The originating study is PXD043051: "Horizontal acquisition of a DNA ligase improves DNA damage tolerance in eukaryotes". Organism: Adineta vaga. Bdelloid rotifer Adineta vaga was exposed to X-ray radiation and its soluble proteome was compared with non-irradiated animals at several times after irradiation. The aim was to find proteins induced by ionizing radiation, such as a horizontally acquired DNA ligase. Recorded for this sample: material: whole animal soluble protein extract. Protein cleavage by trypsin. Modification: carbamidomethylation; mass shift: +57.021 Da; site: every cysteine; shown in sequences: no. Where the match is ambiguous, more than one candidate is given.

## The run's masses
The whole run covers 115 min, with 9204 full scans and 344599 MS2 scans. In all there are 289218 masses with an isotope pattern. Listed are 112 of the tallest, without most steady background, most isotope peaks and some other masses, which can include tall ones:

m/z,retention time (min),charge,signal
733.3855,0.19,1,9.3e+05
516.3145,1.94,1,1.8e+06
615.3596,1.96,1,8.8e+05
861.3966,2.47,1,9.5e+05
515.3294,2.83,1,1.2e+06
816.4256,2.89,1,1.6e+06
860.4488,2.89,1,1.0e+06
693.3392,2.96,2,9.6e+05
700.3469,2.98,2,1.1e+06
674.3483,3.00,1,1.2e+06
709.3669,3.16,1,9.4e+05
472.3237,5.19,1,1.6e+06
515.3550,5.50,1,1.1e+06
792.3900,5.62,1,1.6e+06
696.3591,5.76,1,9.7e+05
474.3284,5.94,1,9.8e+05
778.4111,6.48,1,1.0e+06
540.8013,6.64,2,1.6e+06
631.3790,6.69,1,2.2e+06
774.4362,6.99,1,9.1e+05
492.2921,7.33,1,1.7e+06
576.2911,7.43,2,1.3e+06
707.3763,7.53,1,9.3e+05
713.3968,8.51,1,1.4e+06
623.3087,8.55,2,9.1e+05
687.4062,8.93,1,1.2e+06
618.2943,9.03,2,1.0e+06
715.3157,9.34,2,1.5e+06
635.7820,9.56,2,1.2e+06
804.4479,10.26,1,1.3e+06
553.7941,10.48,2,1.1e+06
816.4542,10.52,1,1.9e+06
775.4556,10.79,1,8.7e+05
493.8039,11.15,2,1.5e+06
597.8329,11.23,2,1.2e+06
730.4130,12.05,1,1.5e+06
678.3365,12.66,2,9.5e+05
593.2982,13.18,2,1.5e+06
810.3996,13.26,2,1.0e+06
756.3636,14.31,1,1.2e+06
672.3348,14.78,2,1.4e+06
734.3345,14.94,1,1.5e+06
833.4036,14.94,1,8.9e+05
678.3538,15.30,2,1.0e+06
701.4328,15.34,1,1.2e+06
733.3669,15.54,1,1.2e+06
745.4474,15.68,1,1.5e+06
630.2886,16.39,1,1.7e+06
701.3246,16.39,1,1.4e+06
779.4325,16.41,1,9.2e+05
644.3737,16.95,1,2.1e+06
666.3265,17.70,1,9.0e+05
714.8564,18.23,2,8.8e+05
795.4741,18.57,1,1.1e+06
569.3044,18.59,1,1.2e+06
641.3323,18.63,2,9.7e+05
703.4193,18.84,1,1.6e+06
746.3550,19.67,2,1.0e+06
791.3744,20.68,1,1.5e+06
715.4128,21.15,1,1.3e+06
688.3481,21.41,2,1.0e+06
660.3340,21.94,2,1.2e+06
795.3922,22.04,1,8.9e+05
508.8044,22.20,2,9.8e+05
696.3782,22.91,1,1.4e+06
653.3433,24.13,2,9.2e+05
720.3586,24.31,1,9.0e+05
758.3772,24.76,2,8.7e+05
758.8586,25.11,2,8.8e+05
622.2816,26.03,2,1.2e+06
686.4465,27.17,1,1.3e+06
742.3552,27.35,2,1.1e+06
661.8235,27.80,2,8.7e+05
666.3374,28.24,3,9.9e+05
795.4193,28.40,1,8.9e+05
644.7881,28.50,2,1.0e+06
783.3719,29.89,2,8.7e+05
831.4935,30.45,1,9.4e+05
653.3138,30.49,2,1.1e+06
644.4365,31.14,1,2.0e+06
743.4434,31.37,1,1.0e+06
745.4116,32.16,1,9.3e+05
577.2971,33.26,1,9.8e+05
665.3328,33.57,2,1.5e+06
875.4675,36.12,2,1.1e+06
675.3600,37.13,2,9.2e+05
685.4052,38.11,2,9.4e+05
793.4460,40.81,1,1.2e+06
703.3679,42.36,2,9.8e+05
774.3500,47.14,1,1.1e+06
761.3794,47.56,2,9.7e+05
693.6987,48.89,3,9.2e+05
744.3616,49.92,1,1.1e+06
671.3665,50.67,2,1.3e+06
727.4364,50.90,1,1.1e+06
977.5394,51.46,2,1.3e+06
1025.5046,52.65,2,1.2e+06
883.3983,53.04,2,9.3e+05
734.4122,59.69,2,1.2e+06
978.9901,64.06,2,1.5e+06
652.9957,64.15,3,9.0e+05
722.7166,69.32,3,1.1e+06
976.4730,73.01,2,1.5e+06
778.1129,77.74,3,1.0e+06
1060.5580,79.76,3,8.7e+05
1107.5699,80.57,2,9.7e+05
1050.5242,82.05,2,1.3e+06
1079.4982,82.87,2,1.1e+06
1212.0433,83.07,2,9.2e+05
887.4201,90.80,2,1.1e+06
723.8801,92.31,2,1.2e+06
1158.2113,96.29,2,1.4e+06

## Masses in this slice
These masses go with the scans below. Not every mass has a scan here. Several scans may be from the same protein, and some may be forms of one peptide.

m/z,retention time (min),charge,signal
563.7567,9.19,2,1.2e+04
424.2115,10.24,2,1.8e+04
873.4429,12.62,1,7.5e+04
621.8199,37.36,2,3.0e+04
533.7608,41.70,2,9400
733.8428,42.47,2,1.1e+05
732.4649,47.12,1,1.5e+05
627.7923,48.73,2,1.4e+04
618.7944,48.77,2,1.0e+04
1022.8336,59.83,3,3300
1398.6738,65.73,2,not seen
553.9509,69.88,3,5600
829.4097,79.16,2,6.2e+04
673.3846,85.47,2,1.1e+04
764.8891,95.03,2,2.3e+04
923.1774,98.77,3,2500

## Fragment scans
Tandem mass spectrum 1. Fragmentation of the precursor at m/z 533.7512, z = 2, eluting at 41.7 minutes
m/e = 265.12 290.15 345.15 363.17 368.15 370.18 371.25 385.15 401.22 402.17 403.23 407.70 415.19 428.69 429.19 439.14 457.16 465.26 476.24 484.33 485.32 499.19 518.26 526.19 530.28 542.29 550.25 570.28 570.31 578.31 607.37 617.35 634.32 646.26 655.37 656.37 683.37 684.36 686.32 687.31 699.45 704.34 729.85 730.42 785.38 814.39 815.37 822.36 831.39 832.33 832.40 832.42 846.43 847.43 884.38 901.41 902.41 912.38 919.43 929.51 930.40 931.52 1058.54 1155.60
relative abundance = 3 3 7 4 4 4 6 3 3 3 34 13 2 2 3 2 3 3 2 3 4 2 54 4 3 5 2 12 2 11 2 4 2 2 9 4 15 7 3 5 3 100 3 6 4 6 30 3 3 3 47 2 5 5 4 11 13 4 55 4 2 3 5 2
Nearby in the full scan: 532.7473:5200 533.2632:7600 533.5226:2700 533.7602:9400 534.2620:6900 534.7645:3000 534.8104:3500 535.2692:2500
Matched peaks: 290.15: y2, 345.15: b3-H2O, 363.17: b3, 403.23: y3, 407.70: y6-H2O 2+, 518.26: y4, 646.26: b5-H2O, 686.32: y5-H2O, 687.31: y5-NH3, 704.34: y5, 814.39: y6-H2O, 815.37: y6-NH3, 832.40: y6, 901.41: y7-H2O, 902.41: y7-NH3, 919.43: y7
Putative peptide: FSQWDLDR
Confidence in the match: confident
Other possibilities: none close

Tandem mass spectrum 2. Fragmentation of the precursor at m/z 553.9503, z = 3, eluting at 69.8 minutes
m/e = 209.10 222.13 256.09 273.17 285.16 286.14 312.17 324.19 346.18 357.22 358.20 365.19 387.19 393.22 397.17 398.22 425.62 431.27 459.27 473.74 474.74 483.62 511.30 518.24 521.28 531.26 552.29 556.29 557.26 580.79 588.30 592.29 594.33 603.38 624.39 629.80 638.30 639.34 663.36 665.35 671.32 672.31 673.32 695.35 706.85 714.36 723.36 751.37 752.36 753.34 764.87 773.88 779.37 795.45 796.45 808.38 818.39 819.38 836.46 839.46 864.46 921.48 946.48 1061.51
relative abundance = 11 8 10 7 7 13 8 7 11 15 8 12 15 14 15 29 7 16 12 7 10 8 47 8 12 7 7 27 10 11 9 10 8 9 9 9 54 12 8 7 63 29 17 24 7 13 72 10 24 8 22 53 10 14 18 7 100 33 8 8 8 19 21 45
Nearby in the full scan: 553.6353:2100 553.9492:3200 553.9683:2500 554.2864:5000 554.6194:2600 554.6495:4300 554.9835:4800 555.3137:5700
Matched peaks: 286.14: internal GID, 393.22: y3, 473.74: y7 2+, 531.26: y8 2+, 556.29: y4, 580.79: y9 2+, 629.80: y10-NH3 2+, 638.30: y10 2+, 671.32: y5, 714.36: b7, 723.36: y12 2+, 764.87: y13-H2O 2+, 773.88: y13 2+, 818.39: y6, 946.48: y7, 1061.51: y8
Putative peptide: LTGIDVDKFDYFAR
Confidence in the match: confident
Other possibilities: none close

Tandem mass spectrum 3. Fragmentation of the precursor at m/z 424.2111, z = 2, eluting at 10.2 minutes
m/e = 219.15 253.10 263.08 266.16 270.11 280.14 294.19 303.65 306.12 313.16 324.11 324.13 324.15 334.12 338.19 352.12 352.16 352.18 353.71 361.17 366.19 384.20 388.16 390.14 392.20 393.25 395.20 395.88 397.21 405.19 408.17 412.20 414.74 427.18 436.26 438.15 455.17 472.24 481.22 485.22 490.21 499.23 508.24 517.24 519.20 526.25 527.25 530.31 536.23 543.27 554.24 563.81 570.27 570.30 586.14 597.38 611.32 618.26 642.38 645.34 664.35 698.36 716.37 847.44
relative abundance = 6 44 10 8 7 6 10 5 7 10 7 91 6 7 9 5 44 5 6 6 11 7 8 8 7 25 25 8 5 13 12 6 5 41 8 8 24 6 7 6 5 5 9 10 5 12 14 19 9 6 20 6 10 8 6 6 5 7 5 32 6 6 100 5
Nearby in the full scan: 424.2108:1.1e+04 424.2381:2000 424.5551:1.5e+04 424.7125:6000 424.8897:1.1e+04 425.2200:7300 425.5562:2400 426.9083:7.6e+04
Matched peaks: 294.19: y2, 324.13: internal ADH, 352.16: internal DHV, 384.20: internal HVF, 393.25: y3, 427.18: a4, 455.17: b4, 499.23: internal DHVF, 526.25: a5, 530.31: y4, 536.23: b5-H2O, 554.24: b5, 645.34: y5, 698.36: y6-H2O, 716.37: y6
Putative peptide: MADHVFK
Confidence in the match: confident
Other possibilities: none close

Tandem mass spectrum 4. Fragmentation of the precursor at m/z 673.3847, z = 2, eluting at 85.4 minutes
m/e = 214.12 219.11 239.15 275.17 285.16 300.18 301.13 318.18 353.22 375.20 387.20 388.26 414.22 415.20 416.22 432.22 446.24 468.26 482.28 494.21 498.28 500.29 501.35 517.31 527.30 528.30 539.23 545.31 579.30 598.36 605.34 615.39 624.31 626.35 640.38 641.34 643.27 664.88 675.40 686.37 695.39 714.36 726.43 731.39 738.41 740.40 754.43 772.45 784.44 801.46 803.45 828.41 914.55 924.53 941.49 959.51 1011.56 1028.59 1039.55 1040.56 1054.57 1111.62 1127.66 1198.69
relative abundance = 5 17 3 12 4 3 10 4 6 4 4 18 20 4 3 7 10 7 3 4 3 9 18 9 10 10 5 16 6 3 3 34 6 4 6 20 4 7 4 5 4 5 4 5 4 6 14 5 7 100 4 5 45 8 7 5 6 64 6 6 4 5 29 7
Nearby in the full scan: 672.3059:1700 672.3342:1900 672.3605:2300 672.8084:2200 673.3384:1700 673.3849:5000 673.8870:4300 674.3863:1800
Matched peaks: 219.11: b2, 275.17: y2, 285.16: internal AVN, 300.18: b3-H2O, 301.13: internal WN, 318.18: b3, 388.26: y3, 414.22: b4-H2O, 415.20: b4-NH3, 432.22: b4, 501.35: y4, 517.31: a5, 527.30: b5-H2O, 545.31: b5, 598.36: y5-NH3, 615.39: y5, 664.88: precursor-NH3 2+, 714.36: b6-NH3, 731.39: b6, 784.44: y6-NH3, 801.46: y6, 828.41: b7-NH3, 914.55: y7, 941.49: b8-NH3, 1011.56: y8-NH3, 1028.59: y8, 1054.57: b9-NH3, 1127.66: y9, 1198.69: y10
Putative peptide: FAVNLWNLIQK
Confidence in the match: confident
Other possibilities: none close

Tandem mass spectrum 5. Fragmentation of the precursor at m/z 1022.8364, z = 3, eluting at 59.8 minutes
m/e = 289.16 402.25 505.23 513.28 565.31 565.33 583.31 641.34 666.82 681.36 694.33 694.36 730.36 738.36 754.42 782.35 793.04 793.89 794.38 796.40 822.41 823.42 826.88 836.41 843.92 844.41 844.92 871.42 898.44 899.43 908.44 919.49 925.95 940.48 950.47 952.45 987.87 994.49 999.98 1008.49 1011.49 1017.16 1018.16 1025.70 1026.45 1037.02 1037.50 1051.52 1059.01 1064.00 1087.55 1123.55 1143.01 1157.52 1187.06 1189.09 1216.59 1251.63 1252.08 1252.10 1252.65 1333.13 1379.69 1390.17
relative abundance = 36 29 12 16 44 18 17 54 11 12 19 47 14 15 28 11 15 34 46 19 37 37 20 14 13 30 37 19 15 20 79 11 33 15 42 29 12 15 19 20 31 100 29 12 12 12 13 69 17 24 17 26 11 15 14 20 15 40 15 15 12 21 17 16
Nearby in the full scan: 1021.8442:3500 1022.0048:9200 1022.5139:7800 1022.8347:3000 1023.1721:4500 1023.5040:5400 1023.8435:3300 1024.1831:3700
Matched peaks: 289.16: y2, 402.25: y3, 513.28: b4, 565.31: y4, 641.34: b5, 681.36: y11-H2O 2+, 694.36: y5, 754.42: b6, 793.89: b14 2+, 794.38: b14 2+ iso1, 796.40: y13-NH3 2+, 822.41: y6, 823.42: y6 iso1, 844.41: b15 2+, 899.43: b16-H2O 2+, 908.44: b16 2+, 925.95: y16 2+, 940.48: b8, 950.47: y7, 999.98: b18-NH3 2+, 1008.49: b18 2+, 1017.16: precursor-NH3 3+, 1051.52: y8, 1059.01: b19 2+, 1064.00: y18 2+, 1087.55: b9, 1187.06: b21 2+, 1216.59: b10, 1251.63: y10, 1333.13: b23 2+, 1379.69: y11, 1390.17: y24-NH3 2+
Putative peptide: NRLEQLDAFEGGQQTQSLTQQEYINR
Confidence in the match: confident
Other possibilities: none close

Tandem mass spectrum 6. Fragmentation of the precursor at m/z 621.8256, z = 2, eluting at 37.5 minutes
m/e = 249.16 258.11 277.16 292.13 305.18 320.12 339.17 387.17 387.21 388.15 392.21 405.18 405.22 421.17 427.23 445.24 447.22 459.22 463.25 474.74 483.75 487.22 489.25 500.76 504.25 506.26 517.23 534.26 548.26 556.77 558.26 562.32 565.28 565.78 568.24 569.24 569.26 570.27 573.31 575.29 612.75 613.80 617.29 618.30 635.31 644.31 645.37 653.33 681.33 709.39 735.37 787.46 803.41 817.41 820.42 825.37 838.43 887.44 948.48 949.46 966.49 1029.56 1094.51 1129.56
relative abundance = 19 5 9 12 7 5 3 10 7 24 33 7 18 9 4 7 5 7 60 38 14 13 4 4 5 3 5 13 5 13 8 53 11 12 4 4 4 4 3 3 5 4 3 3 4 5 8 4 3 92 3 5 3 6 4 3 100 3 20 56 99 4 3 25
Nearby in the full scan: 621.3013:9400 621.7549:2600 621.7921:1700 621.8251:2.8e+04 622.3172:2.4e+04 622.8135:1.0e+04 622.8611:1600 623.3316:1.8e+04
Matched peaks: 249.16: a2, 258.11: internal QE, 277.16: b2, 292.13: internal YQ, 305.18: y3, 387.17: internal QEF-H2O, 387.21: b3-H2O, 392.21: y4, 405.18: internal QEF, 405.22: b3, 421.17: internal YQE, 445.24: y5-H2O, 447.22: internal EFVA, 463.25: y5, 474.74: y9-H2O 2+, 483.75: y9 2+, 504.25: internal QEFV, 506.26: a4, 517.23: b4-NH3, 534.26: b4, 556.77: y10-NH3 2+, 562.32: y6, 565.28: y10 2+, 565.78: y10 2+ iso1, 568.24: internal YQEF, 653.33: a5, 681.33: b5, 709.39: y7, 820.42: y8-H2O, 838.43: y8, 948.48: y9-H2O, 949.46: y9-NH3, 966.49: y9, 1129.56: y10
Putative peptide: LYQEFVASTGK
Confidence in the match: confident
Other possibilities: none close

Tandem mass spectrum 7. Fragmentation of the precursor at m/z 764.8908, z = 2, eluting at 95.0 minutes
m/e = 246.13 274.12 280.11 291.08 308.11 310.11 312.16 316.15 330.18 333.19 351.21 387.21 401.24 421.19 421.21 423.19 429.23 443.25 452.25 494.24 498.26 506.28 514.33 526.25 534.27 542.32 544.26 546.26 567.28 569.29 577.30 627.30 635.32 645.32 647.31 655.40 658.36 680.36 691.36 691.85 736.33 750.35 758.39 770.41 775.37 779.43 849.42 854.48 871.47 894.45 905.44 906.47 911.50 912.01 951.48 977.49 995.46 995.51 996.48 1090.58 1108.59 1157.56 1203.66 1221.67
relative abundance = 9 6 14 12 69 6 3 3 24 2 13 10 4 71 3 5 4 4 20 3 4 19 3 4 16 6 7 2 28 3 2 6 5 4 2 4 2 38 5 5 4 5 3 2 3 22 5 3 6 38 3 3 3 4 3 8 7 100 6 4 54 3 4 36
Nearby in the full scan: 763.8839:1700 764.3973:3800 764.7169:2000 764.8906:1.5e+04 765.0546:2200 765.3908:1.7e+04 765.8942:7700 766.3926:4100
Matched peaks: 246.13: internal CL-CO, 274.12: internal CL, 280.11: a2, 308.11: b2, 316.15: internal TDV, 351.21: y3, 387.21: internal CLI, 421.19: b3, 429.23: internal ITDV, 443.25: internal LITD, 452.25: y4, 498.26: y9 2+, 506.28: a4, 534.27: b4, 567.28: y5, 635.32: b5, 680.36: y6, 691.36: y12 2+, 691.85: y12 2+ iso1, 750.35: b6, 779.43: y7, 849.42: b7, 894.45: y8, 977.49: y9-H2O, 995.51: y9, 1090.58: y10-H2O, 1108.59: y10, 1203.66: y11-H2O, 1221.67: y11
Putative peptide: FCLITDVLDTFGK
Confidence in the match: tentative
Other possibilities: FCLITDVIDTFGK [tentative]

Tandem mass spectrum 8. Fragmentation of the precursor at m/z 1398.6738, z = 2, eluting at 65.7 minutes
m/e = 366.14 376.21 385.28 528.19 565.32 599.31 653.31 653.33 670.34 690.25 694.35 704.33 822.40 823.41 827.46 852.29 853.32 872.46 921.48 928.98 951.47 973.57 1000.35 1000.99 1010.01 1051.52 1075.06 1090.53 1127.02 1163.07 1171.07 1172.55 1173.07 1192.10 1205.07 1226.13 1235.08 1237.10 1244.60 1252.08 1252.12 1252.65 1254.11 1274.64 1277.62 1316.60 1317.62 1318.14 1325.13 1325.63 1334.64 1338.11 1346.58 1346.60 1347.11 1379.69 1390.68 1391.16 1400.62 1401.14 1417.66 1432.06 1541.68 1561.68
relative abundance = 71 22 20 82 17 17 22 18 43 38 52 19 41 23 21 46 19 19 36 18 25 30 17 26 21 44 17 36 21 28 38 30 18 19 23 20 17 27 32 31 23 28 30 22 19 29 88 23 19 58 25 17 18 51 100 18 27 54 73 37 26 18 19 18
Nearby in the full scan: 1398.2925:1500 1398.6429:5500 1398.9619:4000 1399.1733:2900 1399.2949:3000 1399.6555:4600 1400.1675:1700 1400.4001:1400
Compared with scan 5, the neutral mass is about 270.15 Da lighter. The peaks in common include scan 5's y4, y5, y6, y8 and y11. Shifted by that mass: scan 5's b8 to 670.34 (b6 here).
Matched peaks: 565.32: y4, 599.31: b5, 653.31: b6-NH3, 670.34: b6, 694.35: y5, 822.40: y6, 1051.52: y8, 1090.53: y19-H2O 2+, 1205.07: y21-NH3 2+, 1277.62: y22 2+, 1316.60: b12, 1379.69: y11, 1400.62: b13-NH3, 1417.66: b13
Putative peptide: LEQLDAFEGGQQTQSLTQQEYINR
Confidence in the match: fairly confident
Other possibilities: none close

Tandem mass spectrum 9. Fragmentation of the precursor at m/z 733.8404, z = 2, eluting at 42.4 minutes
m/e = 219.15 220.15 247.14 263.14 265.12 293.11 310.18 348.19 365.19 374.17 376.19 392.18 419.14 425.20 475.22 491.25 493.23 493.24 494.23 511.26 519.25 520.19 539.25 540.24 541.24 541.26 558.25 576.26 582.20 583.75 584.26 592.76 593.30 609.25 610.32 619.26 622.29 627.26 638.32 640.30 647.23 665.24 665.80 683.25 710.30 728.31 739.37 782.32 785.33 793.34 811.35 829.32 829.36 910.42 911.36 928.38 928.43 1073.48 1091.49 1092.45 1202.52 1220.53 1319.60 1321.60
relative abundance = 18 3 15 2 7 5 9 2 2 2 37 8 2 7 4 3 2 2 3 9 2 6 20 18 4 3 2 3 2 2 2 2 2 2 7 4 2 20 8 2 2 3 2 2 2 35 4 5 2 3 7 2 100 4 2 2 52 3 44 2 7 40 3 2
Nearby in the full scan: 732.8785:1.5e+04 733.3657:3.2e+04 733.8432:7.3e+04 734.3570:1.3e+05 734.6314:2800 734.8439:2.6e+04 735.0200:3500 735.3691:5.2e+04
Matched peaks: 219.15: a2, 220.15: a2 iso1, 247.14: b2, 263.14: internal YV, 265.12: internal EY-CO, 293.11: internal EY, 310.18: y2, 348.19: a3, 374.17: internal VEY-H2O, 376.19: b3, 392.18: internal VEY, 419.14: internal TSDD, 425.20: y3, 491.25: internal VEYV, 511.26: a4, 539.25: b4, 609.25: y5-H2O, 610.32: a5, 627.26: y5, 638.32: b5, 710.30: y6-H2O, 728.31: y6, 739.37: b6, 811.35: y7-H2O, 829.36: y7, 910.42: y8-H2O, 928.43: y8, 1073.48: y9-H2O, 1091.49: y9, 1202.52: y10-H2O, 1220.53: y10, 1319.60: y11
Putative peptide: FVEYVTTSDDYK
Confidence in the match: confident
Other possibilities: none close

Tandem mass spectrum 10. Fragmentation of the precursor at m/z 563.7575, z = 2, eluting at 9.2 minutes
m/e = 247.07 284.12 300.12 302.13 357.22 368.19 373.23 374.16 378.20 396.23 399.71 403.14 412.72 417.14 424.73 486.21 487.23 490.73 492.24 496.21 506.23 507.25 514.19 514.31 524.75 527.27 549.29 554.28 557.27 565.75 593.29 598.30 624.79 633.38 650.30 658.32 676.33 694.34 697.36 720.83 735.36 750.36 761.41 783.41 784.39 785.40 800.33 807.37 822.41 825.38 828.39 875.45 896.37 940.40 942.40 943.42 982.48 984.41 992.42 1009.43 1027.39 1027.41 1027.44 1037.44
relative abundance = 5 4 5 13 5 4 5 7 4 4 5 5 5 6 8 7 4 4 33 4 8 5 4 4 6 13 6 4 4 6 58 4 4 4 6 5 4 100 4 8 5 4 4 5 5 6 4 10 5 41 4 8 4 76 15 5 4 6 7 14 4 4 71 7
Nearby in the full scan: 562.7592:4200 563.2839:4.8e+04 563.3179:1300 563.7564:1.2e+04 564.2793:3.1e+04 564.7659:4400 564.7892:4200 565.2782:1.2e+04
Matched peaks: 284.12: b3-H2O, 302.13: b3, 374.16: y3-NH3, 492.24: y4, 593.29: y5, 676.33: y6-H2O, 694.34: y6, 807.37: y7-H2O, 825.38: y7, 940.40: y8, 1009.43: y9-H2O, 1027.44: y9
Putative peptide: VSDMTTTSER
Confidence in the match: confident
Other possibilities: none close

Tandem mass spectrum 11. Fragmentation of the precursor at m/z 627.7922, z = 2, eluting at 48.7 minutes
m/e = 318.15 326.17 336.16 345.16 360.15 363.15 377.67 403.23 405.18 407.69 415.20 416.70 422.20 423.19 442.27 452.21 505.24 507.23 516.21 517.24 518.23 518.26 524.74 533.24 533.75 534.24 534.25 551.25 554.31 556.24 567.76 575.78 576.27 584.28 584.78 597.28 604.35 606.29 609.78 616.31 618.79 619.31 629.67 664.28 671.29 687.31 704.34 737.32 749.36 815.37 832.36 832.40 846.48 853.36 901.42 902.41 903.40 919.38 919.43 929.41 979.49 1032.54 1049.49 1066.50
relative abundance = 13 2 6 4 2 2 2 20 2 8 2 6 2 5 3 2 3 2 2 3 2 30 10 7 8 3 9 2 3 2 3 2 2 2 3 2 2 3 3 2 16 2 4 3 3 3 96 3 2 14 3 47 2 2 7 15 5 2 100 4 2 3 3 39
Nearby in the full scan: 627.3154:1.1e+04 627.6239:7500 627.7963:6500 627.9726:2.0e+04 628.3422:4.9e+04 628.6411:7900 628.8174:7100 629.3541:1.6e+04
Against scan 1, this peptide measures about 188.08 Da heavier. Recurring here: that scan's y3, y4, y5, y6 and y7. Moved by the same mass: that scan's b3 to 551.25 (b5 here).
Matched peaks: 318.15: b3-H2O, 336.16: b3, 403.23: y3, 405.18: b4-H2O, 407.69: y6-H2O 2+, 415.20: internal WDL, 416.70: y6 2+, 423.19: b4, 518.26: y4, 524.74: y8-H2O 2+, 533.24: b5-H2O, 533.75: y8 2+, 534.25: y8 2+ iso1, 551.25: b5, 584.28: y9 2+, 618.79: precursor-H2O 2+, 687.31: y5-NH3, 704.34: y5, 737.32: b6, 815.37: y6-NH3, 832.40: y6, 901.42: y7-H2O, 902.41: y7-NH3, 919.43: y7, 1066.50: y8
Putative peptide: STFSQWDLDR
Confidence in the match: confident
Other possibilities: none close

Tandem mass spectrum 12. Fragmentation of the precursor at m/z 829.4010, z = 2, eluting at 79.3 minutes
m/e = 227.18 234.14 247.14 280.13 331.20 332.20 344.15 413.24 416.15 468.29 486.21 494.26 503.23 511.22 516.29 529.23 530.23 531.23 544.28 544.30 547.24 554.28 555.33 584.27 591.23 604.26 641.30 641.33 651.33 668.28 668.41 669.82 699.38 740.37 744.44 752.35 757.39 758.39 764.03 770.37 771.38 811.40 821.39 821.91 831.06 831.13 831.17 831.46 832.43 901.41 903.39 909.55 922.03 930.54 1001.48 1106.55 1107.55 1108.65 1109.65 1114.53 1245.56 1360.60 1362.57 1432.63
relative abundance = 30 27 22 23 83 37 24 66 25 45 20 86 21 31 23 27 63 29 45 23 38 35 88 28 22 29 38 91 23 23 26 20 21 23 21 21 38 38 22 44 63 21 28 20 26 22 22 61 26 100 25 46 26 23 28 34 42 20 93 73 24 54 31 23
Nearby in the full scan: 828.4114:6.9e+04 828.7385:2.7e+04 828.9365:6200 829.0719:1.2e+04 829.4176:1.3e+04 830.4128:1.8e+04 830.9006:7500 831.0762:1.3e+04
Matched peaks: 227.18: b2, 234.14: y2, 331.20: y3, 413.24: b4, 494.26: y4, 516.29: a5, 544.28: b5, 641.30: b6-NH3, 641.33: y5, 740.37: b7-NH3, 757.39: b7, 770.37: y6, 901.41: y7, 1114.53: y9, 1245.56: y10, 1360.60: y11
Putative peptide: LLADMNVMEFYPSK
Confidence in the match: confident
Other possibilities: none close

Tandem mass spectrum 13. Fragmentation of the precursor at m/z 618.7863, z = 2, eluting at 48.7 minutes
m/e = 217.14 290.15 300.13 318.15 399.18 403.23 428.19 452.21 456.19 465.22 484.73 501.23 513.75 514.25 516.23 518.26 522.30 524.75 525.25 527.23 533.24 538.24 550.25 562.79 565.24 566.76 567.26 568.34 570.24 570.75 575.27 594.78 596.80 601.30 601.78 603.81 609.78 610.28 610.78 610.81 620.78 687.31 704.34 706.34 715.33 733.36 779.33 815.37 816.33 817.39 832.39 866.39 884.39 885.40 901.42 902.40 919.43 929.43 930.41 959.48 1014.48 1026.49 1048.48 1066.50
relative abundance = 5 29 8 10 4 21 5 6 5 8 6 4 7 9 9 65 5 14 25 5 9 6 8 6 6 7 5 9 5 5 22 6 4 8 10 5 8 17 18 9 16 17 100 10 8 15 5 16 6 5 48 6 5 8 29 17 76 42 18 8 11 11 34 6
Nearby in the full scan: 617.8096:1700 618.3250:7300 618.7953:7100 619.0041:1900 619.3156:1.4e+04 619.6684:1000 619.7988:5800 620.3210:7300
Against scan 11, this peptide measures about 18.01 Da lighter. The peaks in common include scan 11's y3, y4, y5, y6, y7 and y8. Moved by the same mass, divided by the ion's charge: scan 11's b3 to 318.15, b5 to 533.24, y9 2+ to 575.27.
Matched peaks: 290.15: y2, 300.13: b3-H2O, 318.15: b3, 403.23: y3, 501.23: y4-NH3, 518.26: y4, 524.75: y8-H2O 2+, 533.24: b5, 566.76: y9-NH3 2+, 575.27: y9 2+, 609.78: precursor-H2O 2+, 610.28: precursor-NH3 2+, 610.78: precursor-NH3 2+ iso1, 687.31: y5-NH3, 704.34: y5, 815.37: y6-NH3, 816.33: b7-H2O, 832.39: y6, 901.42: y7-H2O, 902.40: y7-NH3, 919.43: y7, 1066.50: y8
Putative peptide: ST[-18.0106]FSQWDLDR
Confidence in the match: tentative
Other possibilities: S[-18.0106]TFSQWDLDR [doubtful]; STFS[-18.0106]QWDLDR [doubtful]

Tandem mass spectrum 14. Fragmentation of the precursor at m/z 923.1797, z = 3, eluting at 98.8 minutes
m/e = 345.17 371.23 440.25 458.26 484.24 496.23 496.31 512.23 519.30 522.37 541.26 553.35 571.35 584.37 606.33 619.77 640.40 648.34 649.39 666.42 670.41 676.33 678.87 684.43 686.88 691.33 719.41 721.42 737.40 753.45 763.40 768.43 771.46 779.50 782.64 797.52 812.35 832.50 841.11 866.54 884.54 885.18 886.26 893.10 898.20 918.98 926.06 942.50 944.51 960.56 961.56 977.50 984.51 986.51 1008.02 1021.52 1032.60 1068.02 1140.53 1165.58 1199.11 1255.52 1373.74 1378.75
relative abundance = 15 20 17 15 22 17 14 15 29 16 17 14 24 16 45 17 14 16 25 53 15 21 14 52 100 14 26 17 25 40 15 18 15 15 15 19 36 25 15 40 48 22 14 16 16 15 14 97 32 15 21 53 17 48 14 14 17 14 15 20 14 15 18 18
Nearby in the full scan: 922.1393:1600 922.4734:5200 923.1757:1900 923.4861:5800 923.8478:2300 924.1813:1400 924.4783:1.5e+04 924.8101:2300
Matched peaks: 371.23: b4, 440.25: b5-H2O, 458.26: b5, 512.23: internal PPEST, 519.30: y4, 541.26: internal PSDIQ, 571.35: b6, 606.33: y5, 666.42: b7-H2O, 684.43: b7, 686.88: y12 2+, 719.41: y6, 737.40: y13 2+, 779.50: b8-H2O, 797.52: b8, 832.50: y7, 866.54: b9-H2O, 884.54: b9, 942.50: y17 2+, 960.56: y8, 977.50: y18-NH3 2+
Putative peptide: SLGLSLLLSPPESTPSDIQILSSVWK
Confidence in the match: tentative
Other possibilities: SLGLSLLLSPPESTPSDLQILSSVWK [tentative]

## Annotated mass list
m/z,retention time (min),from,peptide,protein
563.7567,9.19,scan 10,VSDMTTTSER,a variant or close relative of Uncharacterized protein (A0A814ABG5)
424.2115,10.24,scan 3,MADHVFK,a variant or close relative of EF-hand domain-containing protein (A0A815RR87)
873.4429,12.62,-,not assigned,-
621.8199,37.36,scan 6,LYQEFVASTGK,EF-hand domain-containing protein (A0A815RR87)
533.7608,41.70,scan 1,FSQWDLDR,EF-hand domain-containing protein (A0A815RR87)
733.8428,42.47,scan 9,FVEYVTTSDDYK,EF-hand domain-containing protein (A0A815RR87)
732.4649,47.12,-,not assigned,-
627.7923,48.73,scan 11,STFSQWDLDR,EF-hand domain-containing protein (A0A815RR87)
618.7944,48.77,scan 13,ST[-18.0106]FSQWDLDR (site uncertain),EF-hand domain-containing protein (A0A815RR87)
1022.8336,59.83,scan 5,NRLEQLDAFEGGQQTQSLTQQEYINR,Uncharacterized protein (A0A814ABG5)
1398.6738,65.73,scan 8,LEQLDAFEGGQQTQSLTQQEYINR,Uncharacterized protein (A0A814ABG5)
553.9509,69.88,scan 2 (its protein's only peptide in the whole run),LTGIDVDKFDYFAR,HD/PDEase domain-containing protein (A0A816B5X6) (rests on one peptide)
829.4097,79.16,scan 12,LLADMNVMEFYPSK,Uncharacterized protein (A0A814ABG5)
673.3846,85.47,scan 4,FAVNLWNLIQK,Uncharacterized protein (A0A814ABG5)
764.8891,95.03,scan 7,FCLITDVLDTFGK (I or L uncertain),Uncharacterized protein (A0A814ABG5)
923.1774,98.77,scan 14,SLGLSLLLSPPESTPSDIQILSSVWK (I or L uncertain),Uncharacterized protein (A0A814ABG5)

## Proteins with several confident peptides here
- Scans 1, 3, 6, 9, 11 and 13: 5 peptides of EF-hand domain-containing protein (BJG266_LOCUS8245, A0A815RR87, Adineta steineri) or of its close relatives.
- Scans 4, 5, 7, 8, 10, 12 and 14: 7 peptides of Uncharacterized protein (EDS130_LOCUS2731, A0A814ABG5, Adineta ricciae) or of its close relatives.